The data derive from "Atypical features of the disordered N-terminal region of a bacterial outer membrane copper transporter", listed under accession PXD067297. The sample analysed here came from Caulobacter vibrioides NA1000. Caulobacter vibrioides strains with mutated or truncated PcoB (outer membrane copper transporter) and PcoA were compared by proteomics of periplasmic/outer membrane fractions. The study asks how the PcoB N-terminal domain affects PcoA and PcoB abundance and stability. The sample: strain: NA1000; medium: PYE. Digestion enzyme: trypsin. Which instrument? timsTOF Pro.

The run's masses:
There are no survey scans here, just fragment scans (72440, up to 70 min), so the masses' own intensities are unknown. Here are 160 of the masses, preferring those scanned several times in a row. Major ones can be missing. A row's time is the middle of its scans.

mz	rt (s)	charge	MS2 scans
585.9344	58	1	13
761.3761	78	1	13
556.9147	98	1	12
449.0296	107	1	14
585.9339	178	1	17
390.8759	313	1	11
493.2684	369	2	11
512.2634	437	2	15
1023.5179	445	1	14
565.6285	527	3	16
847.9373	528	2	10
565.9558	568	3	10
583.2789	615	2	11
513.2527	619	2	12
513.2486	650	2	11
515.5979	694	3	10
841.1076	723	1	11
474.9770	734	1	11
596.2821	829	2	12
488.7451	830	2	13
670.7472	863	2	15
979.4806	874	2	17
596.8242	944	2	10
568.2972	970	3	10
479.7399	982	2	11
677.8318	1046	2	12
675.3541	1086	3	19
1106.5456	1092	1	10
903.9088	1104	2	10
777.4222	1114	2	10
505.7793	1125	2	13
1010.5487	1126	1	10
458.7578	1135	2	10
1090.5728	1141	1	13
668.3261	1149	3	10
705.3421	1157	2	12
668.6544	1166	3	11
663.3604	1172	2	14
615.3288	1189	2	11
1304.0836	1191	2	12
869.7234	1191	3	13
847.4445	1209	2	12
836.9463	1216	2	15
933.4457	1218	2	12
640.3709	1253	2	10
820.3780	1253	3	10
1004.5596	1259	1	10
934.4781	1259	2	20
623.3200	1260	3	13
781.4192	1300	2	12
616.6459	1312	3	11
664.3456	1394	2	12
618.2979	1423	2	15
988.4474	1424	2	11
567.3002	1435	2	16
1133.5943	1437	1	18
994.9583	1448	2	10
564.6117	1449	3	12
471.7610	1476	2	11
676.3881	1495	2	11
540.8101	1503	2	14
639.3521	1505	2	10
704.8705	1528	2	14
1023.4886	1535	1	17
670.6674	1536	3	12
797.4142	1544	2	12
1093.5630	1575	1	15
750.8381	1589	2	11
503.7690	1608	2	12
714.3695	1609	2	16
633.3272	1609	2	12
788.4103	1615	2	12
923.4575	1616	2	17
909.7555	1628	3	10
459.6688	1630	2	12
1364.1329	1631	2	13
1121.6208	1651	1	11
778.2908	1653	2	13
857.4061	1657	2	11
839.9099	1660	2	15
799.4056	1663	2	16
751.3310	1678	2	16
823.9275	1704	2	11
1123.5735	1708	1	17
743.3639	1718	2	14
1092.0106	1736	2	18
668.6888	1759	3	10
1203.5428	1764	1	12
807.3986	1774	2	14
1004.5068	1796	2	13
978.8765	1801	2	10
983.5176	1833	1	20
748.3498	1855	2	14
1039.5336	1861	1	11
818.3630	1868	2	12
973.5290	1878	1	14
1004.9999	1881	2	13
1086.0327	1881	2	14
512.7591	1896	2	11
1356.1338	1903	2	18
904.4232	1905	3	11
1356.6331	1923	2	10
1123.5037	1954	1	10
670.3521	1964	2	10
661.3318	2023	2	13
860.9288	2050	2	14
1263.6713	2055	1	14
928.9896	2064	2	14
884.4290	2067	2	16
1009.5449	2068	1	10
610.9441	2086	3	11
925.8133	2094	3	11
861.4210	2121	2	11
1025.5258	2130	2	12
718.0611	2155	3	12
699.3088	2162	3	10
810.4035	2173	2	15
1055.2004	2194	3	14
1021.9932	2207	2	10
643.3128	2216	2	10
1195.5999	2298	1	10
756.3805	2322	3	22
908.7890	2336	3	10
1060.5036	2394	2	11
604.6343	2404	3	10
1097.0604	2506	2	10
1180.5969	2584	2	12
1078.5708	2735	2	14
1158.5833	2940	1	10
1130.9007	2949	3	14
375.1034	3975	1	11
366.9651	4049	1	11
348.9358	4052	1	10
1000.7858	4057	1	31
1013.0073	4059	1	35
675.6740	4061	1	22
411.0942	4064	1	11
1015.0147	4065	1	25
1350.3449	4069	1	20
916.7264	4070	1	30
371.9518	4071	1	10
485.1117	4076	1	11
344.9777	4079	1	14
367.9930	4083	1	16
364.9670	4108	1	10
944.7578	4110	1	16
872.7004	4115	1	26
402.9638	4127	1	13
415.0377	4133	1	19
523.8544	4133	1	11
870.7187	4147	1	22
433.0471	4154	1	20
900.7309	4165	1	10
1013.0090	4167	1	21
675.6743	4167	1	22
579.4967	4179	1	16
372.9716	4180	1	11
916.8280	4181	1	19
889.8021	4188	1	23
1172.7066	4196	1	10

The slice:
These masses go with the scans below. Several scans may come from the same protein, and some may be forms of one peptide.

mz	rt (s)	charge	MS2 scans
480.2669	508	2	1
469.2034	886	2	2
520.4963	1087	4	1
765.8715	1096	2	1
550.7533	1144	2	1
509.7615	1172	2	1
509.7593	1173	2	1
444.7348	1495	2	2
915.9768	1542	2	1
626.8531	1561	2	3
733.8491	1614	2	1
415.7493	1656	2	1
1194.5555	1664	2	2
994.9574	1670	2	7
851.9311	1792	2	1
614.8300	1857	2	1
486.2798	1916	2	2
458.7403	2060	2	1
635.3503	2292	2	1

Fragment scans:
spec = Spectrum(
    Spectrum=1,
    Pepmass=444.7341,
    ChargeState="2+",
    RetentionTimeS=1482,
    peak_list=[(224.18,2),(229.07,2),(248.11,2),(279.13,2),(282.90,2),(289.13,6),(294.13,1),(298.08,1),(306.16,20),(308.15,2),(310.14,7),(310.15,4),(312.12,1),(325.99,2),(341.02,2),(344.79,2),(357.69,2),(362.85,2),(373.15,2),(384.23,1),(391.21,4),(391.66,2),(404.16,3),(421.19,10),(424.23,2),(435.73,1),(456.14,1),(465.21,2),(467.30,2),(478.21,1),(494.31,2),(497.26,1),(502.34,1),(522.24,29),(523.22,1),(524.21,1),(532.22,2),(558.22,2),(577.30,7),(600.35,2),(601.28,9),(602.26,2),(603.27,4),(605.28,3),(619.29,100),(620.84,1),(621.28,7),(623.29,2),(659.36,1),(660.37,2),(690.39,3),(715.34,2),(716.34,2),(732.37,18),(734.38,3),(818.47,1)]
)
Marked peaks: y2 306.16 | y3 421.19 | y4 522.24 | y5 619.29 | y5++ 310.14 | y6 732.37 | y2-NH3 289.13 | y3-NH3 404.16 | y5-H2O 601.28 | y5-NH3 602.26 | y6-NH3 715.34 | parent-H2O++ 435.73
First choice: GVLPTDMR, probability 99%
Protein: Multimodular transpeptidase-transglycosylase PbpC (pbpC, A0A0H3CES2)

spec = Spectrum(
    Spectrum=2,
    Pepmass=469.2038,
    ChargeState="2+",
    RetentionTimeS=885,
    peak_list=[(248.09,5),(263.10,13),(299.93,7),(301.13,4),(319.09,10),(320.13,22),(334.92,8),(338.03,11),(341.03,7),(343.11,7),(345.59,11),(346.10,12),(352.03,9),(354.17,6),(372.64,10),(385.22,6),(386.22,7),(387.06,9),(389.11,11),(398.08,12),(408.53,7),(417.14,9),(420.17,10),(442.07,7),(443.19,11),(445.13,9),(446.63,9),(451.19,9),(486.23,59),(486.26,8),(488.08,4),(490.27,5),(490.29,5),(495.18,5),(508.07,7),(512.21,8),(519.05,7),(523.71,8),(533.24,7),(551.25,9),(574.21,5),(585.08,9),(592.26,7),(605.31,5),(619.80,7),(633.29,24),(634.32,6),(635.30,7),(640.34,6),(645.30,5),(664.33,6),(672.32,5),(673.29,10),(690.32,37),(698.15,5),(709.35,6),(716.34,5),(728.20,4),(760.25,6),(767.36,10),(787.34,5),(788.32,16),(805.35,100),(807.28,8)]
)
Marked peaks: y2 248.09 | b4 486.23 | b5 633.29 | b6 690.32 | b7 805.35 | b3-NH3 354.17 | b6-H2O 672.32 | b6-NH3 673.29 | b7-H2O 787.34 | b7-NH3 788.32
First choice: RDVDFGDN, probability 90%
Protein: Transmembrane protein (CCNA_00503, A0A0H3C3W3)

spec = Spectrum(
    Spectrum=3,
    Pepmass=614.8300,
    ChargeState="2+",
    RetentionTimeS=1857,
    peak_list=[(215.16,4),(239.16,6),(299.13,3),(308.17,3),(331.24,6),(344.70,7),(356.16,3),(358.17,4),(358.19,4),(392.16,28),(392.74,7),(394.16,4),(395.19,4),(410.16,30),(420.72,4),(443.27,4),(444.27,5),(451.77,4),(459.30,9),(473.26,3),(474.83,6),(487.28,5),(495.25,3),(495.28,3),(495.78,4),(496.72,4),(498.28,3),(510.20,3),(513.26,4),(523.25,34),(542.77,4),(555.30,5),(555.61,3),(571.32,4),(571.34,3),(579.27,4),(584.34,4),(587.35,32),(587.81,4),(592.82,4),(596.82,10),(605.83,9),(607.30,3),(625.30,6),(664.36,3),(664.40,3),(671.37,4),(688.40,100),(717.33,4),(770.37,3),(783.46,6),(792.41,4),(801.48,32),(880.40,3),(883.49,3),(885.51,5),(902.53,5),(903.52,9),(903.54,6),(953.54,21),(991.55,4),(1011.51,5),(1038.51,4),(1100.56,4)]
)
Marked peaks: y3 331.24 | y4 459.30 | y5 587.35 | y6 688.40 | y6++ 344.70 | y7 801.48 | y8 902.53 | y8++ 451.77 | y9++ 495.28 | b8 770.37 | b10 1011.51 | y6-NH3 671.37 | y7-H2O 783.46 | y8-NH3 885.51 | b5-H2O 410.16 | b6-H2O 523.25 | parent-H2O++ 605.83 | internal-TQQ 358.17
First choice: [Gln->pyro-Glu]-QGASTLTQQLAK, probability 99%
Protein: Multimodular transpeptidase-transglycosylase PbpC (pbpC, A0A0H3CES2)

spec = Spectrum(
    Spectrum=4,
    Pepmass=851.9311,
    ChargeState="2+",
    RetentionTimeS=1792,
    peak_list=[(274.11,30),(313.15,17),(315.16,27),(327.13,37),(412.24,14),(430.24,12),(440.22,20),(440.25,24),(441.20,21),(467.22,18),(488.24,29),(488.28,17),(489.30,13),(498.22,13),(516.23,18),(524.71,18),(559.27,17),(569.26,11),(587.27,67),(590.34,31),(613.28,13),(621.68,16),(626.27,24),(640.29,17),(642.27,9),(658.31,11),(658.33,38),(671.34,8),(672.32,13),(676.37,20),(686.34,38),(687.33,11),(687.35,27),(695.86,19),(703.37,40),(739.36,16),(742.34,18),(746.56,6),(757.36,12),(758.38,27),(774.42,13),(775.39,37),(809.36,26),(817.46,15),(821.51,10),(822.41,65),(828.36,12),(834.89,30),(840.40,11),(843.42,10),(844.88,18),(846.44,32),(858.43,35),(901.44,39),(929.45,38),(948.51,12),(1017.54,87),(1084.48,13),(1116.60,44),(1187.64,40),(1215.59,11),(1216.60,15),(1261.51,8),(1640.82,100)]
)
Marked peaks: y4 488.28 | y6 703.37 | y7 774.42 | y10 1017.54 | y11 1116.60 | y12 1187.64 | b3 274.11 | b5 516.23 | b6 587.27 | b7 686.34 | b8 757.36 | b9 858.43 | b10 929.45 | b13 1215.59 | b5-H2O 498.22 | b6-H2O 569.26 | b8-H2O 739.36 | b9-H2O 840.40 | a5 488.24 | a6 559.27 | parent-NH3++ 843.42 | b13 M+1 1216.60
First choice: GESLEAVATAAQSNVQK, probability 99%
Protein: Parvulin-like PPIase (CCNA_01971, A0A0H3C975)

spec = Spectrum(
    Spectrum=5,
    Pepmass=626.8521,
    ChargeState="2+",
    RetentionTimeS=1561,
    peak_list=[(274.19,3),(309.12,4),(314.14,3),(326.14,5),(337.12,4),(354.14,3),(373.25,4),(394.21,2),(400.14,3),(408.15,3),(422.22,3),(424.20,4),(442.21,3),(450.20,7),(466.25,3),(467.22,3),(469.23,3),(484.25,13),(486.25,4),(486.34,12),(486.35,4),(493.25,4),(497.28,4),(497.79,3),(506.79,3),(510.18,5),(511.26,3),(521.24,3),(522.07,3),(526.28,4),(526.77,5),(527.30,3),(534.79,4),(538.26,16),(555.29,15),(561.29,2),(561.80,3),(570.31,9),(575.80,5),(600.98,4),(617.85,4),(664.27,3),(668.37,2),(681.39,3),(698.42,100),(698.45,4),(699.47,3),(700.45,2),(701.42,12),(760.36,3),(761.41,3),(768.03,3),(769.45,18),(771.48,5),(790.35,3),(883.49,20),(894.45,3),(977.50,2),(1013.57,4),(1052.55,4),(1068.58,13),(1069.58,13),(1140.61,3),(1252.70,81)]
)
Marked peaks: y2 274.19 | y3 373.25 | y4 486.34 | y6 698.42 | y7 769.45 | y8 883.49 | y10 1068.58 | y10++ 534.79 | y11++ 570.31 | b5 484.25 | b6 555.29 | y6-NH3 681.39 | y9-H2O++ 497.28 | y10-NH3++ 526.28 | y11-NH3++ 561.80 | b5-H2O 466.25 | b5-NH3 467.22 | b6-NH3 538.26 | parent-H2O++ 617.85 | parent 1252.70
First choice: IAGQNAPDLVVR, probability 99%
Protein: Multimodular transpeptidase-transglycosylase PbpC (pbpC, A0A0H3CES2)

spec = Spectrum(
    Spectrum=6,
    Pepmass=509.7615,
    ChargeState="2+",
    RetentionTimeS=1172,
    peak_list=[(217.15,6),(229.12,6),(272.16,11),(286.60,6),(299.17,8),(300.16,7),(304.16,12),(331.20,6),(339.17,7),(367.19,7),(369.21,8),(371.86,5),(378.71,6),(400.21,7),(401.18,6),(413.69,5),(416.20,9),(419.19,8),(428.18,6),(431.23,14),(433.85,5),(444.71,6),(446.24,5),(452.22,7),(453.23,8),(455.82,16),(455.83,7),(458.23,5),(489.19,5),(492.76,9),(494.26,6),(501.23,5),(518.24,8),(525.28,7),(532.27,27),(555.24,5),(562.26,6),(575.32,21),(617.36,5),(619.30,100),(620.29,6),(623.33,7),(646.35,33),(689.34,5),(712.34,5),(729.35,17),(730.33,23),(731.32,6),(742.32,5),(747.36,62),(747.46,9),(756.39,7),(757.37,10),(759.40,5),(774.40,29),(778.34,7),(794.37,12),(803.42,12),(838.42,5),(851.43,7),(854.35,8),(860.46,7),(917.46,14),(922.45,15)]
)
Marked peaks: y2 304.16 | y3 419.19 | y4 532.27 | y5 619.30 | y6 747.36 | y7 860.46 | y8 917.46 | b3 272.16 | b4 400.21 | y3-H2O 401.18 | y6-H2O 729.35 | y6-NH3 730.33 | internal-LD 229.12
First choice: TGLQSLDER, probability 99%
Protein: ABC-type transport system involved in lipoprotein release, permease component LolE (lolE, A0A0H3C6Z9)

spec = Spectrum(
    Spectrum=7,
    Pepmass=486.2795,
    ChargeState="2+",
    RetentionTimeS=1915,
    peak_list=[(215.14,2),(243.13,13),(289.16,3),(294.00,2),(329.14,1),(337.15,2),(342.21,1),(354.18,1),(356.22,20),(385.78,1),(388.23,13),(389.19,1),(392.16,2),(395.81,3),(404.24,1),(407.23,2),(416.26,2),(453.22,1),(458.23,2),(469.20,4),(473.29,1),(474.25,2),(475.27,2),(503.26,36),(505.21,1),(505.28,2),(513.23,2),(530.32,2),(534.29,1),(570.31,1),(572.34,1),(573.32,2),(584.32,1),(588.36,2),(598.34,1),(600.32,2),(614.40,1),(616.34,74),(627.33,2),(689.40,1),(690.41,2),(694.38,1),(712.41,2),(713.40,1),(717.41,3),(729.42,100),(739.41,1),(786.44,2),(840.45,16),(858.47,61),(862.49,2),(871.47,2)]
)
Marked peaks: y2 289.16 | y3 388.23 | y4 503.26 | y5 616.34 | y6 729.42 | y7 858.47 | b2 243.13 | b3 356.22 | b5 584.32 | y5-H2O 598.34 | y6-NH3 712.41 | y7-H2O 840.45 | internal-DVN 329.14
First choice: IELLDVNR, probability 99%
Protein: Peptidyl-prolyl cis-trans isomerase (CCNA_03751, A0A0H3CFU0)

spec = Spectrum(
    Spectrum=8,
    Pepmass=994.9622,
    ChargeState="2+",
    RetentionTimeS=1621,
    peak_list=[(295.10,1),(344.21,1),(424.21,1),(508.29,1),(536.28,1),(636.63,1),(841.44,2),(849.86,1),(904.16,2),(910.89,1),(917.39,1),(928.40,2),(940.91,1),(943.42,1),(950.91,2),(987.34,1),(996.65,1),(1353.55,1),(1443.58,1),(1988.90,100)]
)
Marked peaks: none
First choice: unknown

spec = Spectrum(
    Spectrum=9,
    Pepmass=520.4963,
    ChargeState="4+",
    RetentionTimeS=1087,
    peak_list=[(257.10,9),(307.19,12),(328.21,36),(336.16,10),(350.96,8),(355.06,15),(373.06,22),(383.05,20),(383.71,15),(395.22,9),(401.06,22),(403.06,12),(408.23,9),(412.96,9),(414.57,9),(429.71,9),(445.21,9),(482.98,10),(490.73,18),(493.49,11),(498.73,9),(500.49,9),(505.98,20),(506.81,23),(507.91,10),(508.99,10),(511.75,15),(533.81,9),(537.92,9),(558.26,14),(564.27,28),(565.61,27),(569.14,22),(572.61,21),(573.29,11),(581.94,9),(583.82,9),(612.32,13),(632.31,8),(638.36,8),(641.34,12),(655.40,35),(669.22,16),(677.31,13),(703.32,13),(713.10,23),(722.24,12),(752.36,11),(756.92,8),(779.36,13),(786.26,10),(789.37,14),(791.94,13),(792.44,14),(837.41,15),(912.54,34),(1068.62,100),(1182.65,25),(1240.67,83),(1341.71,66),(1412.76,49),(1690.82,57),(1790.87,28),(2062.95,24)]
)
Marked peaks: none
First choice: unassigned

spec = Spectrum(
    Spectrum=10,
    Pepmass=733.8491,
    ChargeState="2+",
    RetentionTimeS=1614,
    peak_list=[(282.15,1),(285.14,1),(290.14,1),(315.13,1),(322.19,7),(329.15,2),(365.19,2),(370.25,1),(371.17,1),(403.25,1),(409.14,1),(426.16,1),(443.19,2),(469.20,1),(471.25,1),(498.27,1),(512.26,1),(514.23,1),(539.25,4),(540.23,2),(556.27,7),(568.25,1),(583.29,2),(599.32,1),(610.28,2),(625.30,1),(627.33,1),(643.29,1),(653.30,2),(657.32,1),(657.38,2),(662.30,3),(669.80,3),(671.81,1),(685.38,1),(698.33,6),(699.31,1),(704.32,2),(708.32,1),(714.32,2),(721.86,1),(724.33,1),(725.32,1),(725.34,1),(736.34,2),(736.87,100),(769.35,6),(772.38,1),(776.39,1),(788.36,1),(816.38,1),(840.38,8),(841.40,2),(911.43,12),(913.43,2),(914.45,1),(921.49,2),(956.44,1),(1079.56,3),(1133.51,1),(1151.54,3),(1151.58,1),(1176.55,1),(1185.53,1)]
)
Marked peaks: y3 365.19 | y4 512.26 | y5 583.29 | y6 698.33 | y7 769.35 | y8 840.38 | y9 911.43 | b3 329.15 | b4 443.19 | b5 556.27 | y8-CH4SO 776.39 | y12-H2O++ 625.30 | b4-NH3 426.16 | b5-NH3 539.25 | b6-NH3 610.28 | parent-NH3++ 725.34
First choice: AQENLAAADAFM[Oxidation]AK, probability 99%
Protein: Peptidyl-prolyl cis-trans isomerase (CCNA_03751, A0A0H3CFU0)

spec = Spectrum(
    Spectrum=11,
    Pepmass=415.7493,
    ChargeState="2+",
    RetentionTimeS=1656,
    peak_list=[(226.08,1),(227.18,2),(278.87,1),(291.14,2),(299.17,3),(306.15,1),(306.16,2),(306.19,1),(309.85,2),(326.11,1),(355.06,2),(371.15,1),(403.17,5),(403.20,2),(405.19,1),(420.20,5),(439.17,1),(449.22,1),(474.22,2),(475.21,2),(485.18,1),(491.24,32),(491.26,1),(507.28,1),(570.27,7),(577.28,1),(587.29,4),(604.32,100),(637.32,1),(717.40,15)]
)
Marked peaks: y2 306.16 | y3 420.20 | y4 491.24 | y5 604.32 | y6 717.40 | y3-NH3 403.17 | y4-NH3 474.22 | y5-NH3 587.29 | internal-LAN 299.17
First choice: LILANMR, probability 99%
Protein: Multimodular transpeptidase-transglycosylase PbpC (pbpC, A0A0H3CES2)

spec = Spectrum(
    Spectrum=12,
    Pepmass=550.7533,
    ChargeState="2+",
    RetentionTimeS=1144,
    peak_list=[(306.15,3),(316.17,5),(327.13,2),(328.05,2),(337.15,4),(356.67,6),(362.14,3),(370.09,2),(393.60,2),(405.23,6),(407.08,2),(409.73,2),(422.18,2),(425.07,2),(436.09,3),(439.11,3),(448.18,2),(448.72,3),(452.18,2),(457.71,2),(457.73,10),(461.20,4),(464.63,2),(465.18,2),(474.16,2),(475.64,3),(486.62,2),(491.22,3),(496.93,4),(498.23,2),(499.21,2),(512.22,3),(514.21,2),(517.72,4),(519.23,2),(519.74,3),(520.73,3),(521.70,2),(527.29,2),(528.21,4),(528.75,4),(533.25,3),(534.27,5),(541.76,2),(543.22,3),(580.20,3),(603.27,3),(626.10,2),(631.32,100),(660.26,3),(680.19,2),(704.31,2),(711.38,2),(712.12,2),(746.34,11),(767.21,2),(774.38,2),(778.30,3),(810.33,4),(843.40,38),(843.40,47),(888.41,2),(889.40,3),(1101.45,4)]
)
Marked peaks: y2 306.15 | y3 405.23 | y4 534.27 | y5 631.32 | y5++ 316.17 | y6 746.34 | y7 843.40 | y8++ 457.73 | y8-H2O++ 448.72 | b4-H2O 337.15 | b5-H2O 452.18 | parent-H2O++ 541.76
First choice: EGAPDPEVMR, probability 99%
Protein: Conserved transmembrane protein (CCNA_02680, A0A0H3C9N7)

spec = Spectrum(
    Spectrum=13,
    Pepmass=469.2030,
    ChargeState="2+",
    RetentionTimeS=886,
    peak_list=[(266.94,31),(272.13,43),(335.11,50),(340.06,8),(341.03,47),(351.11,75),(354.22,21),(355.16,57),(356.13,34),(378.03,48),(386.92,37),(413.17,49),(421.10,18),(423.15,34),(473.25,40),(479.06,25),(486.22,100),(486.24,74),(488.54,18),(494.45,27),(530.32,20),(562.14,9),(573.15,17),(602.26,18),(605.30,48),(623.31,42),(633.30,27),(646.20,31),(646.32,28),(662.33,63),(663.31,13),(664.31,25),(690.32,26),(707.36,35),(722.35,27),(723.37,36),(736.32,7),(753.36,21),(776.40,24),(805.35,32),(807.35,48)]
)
The same precursor as scan 2 and at about the same time. The peaks in common include that scan's b4, b5, b6 and b7.
Marked peaks: b2 272.13 | b4 486.22 | b5 633.30 | b6 690.32 | b7 805.35 | a5 605.30 | a6 662.33
First choice: RDVDFGDN, probability 95%
Protein: Transmembrane protein (CCNA_00503, A0A0H3C3W3)

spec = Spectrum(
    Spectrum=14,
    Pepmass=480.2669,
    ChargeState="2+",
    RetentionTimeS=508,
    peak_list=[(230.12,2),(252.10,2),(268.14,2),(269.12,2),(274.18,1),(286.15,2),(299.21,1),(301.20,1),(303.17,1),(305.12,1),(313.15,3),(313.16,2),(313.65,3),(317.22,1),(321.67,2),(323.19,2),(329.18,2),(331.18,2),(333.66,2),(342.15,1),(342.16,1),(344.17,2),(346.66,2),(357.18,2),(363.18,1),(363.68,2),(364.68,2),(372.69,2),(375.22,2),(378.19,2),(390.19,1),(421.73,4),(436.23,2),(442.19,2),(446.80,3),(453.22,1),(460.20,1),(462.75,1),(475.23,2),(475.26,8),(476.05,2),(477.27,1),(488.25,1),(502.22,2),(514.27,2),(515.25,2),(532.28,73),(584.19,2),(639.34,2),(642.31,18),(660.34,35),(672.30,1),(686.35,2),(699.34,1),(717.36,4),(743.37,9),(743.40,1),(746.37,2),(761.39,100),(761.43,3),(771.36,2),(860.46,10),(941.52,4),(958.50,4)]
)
Marked peaks: y2 303.17 | y4 475.26 | y5 532.28 | y6 660.34 | y7 761.39 | y8 860.46 | y2-NH3 286.15 | y3-NH3 357.18 | y5-H2O 514.27 | y5-NH3 515.25 | y6-H2O++ 321.67 | y7-H2O 743.37 | y7-NH3++ 372.69 | y8-H2O++ 421.73 | b7-H2O 639.34
First choice: VVTQGTAQR, probability 99%
Protein: Multimodular transpeptidase-transglycosylase PbpC (pbpC, A0A0H3CES2)

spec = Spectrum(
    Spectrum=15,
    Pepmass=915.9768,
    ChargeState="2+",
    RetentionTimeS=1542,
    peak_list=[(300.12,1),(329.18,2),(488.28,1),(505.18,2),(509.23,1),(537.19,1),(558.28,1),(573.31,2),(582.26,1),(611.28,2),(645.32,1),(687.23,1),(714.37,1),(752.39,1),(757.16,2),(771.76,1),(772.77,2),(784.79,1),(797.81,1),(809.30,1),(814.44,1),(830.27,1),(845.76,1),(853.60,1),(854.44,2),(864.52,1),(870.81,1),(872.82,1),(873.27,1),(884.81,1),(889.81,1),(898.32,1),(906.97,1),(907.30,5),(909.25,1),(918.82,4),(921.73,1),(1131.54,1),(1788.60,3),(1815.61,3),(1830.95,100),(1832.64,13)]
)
Marked peaks: y4 488.28 | b8 814.44 | y5-NH3 558.28 | parent-H2O++ 906.97 | parent 1830.95
First choice: KGESLEAVATAAQSNVQK, probability 60%; something else, probability 40%
Protein: Parvulin-like PPIase (CCNA_01971, A0A0H3C975), if the peptide is right

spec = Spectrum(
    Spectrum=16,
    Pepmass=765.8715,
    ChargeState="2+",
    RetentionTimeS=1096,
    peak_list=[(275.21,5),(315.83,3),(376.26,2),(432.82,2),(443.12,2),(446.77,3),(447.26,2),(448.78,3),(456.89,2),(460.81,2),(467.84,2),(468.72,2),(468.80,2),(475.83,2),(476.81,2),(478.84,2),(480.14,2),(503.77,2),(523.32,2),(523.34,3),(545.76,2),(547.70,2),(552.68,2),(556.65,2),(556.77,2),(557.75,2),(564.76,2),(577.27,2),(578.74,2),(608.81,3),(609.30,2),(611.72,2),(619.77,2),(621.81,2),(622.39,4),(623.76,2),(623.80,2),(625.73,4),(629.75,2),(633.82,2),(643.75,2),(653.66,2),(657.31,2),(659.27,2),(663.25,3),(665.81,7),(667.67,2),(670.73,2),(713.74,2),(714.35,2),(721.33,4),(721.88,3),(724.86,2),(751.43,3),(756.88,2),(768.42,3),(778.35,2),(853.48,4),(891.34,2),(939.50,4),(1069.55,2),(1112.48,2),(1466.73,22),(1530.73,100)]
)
Marked peaks: y2 275.21 | y3 376.26 | y4 523.32 | y5 622.39 | y6 751.43 | y8 939.50 | y11++ 665.81 | y11-CH4SO++ 633.82 | y11-NH3++ 657.31 | b8-H2O 891.34 | parent-H2O++ 756.88 | parent 1530.73
First choice: TVDM[Oxidation]ESTEVFTKK, probability 90%
Protein: Alpha-S2-casein (CSN1S2, P02663, Bos taurus), a common contaminant

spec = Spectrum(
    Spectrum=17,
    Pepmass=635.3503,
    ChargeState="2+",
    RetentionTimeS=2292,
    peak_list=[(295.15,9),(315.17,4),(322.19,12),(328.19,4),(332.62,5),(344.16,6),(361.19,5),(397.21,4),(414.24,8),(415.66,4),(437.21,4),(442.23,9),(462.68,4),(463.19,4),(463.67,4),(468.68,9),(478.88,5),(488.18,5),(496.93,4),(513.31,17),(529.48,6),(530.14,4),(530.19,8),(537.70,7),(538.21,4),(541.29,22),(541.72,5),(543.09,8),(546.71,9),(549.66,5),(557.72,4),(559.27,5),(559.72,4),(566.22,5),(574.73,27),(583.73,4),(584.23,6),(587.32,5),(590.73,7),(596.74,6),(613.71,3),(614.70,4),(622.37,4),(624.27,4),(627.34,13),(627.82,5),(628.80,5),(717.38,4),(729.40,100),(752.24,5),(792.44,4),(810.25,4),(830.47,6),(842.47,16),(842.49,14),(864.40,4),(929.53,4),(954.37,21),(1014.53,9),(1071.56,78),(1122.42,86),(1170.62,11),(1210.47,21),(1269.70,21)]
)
Marked peaks: y6 729.40 | y7 842.49 | y9 1014.53 | y10 1071.56 | y11 1170.62 | b6 541.29 | parent 1269.70
First choice: VVGGDIPASIWR, probability 90%
Protein: Multimodular transpeptidase-transglycosylase PbpC (pbpC, A0A0H3CES2)

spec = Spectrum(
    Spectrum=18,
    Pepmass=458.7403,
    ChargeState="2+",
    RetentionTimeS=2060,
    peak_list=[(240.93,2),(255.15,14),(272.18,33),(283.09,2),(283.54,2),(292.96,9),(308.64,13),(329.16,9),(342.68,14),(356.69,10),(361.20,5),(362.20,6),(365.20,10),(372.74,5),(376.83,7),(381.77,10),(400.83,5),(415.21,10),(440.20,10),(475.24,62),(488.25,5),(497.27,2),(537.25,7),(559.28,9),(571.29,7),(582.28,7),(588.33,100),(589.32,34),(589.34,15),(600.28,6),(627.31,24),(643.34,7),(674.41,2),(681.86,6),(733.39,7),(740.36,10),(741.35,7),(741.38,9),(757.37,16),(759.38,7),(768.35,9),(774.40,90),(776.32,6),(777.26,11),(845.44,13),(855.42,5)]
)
Marked peaks: y2 361.20 | y3 475.24 | y4 588.33 | y5 774.40 | y6 845.44 | b3 329.16 | y4-NH3 571.29 | y5-NH3 757.37
First choice: AAWINWR, probability 99%
Protein: Multimodular transpeptidase-transglycosylase PbpC (pbpC, A0A0H3CES2)

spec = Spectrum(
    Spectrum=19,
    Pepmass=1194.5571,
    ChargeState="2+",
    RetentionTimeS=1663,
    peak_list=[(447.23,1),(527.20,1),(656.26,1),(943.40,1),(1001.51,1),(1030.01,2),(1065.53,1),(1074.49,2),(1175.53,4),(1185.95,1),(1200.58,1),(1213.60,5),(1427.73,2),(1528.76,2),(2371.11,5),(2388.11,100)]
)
Marked peaks: y9 1001.51 | y11 1213.60 | y13 1427.73 | y14 1528.76 | b10 1074.49 | b11 1175.53 | b9-H2O 943.40 | parent 2388.11
First choice: AMEQQNGTTLTPDQAVEQGVDR, probability 60%; something else, probability 40%
Protein: Parvulin-like PPIase (CCNA_01971, A0A0H3C975), if the peptide is right

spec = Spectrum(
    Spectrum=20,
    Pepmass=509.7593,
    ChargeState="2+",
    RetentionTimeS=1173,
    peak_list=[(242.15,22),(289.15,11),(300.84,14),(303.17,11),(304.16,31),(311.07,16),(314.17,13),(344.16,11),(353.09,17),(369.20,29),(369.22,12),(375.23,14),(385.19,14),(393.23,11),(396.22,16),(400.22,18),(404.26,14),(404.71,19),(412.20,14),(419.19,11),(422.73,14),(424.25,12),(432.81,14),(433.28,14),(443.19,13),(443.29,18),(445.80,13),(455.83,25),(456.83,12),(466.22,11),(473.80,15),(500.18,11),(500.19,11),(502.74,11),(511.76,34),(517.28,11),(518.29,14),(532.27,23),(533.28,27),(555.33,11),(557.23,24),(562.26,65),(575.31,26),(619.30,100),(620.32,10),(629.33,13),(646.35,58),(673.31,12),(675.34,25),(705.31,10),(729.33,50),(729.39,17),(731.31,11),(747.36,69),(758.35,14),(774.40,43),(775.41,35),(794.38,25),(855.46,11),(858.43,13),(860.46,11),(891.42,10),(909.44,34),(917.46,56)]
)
Same precursor as scan 6 and at about the same time. The peaks in common include that scan's b4, y2, y3, y4, y5, y6, y7 and y8.
Marked peaks: y2 304.16 | y3 419.19 | y4 532.27 | y5 619.30 | y6 747.36 | y7 860.46 | y8 917.46 | b4 400.22
First choice: TGLQSLDER, probability 99%
Protein: ABC-type transport system involved in lipoprotein release, permease component LolE (lolE, A0A0H3C6Z9)

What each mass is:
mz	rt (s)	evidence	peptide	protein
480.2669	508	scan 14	VVTQGTAQR	pbpC
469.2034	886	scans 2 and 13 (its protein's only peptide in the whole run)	RDVDFGDN	Transmembrane protein (A0A0H3C3W3) (rests on one peptide)
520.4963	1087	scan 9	unknown	-
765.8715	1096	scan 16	TVDM[Oxidation]ESTEVFTKK	CSN1S2 of Bos taurus, a contaminant
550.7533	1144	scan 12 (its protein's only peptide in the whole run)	EGAPDPEVMR	Conserved transmembrane protein (A0A0H3C9N7) (rests on one peptide)
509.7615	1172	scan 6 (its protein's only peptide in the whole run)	TGLQSLDER	lolE (rests on one peptide)
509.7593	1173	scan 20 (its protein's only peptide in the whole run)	TGLQSLDER	lolE (rests on one peptide)
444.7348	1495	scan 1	GVLPTDMR	pbpC
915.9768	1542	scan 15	KGESLEAVATAAQSNVQK (uncertain)	Parvulin-like PPIase (A0A0H3C975), if the peptide is right
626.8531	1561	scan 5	IAGQNAPDLVVR	pbpC
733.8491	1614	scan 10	AQENLAAADAFM[Oxidation]AK	Peptidyl-prolyl cis-trans isomerase (A0A0H3CFU0)
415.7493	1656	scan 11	LILANMR	pbpC
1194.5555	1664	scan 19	AMEQQNGTTLTPDQAVEQGVDR (uncertain)	Parvulin-like PPIase (A0A0H3C975), if the peptide is right
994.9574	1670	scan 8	unknown	-
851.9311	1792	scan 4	GESLEAVATAAQSNVQK	Parvulin-like PPIase (A0A0H3C975)
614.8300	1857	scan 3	[Gln->pyro-Glu]-QGASTLTQQLAK	pbpC
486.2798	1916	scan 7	IELLDVNR	Peptidyl-prolyl cis-trans isomerase (A0A0H3CFU0)
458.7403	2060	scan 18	AAWINWR	pbpC
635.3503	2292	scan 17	VVGGDIPASIWR	pbpC

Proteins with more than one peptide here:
- Scans 1, 3, 5, 11, 14, 17 and 18: 7 peptides of Multimodular transpeptidase-transglycosylase PbpC (pbpC, A0A0H3CES2). These scans cover residues 189-195, 201-212, 309-315, 360-371, 453-460, 599-607 and 653-664 of its 733 residues.
- Scans 7 and 10: 2 peptides of Peptidyl-prolyl cis-trans isomerase (CCNA_03751, A0A0H3CFU0). These scans cover residues 31-44 and 155-162 of its 170 residues.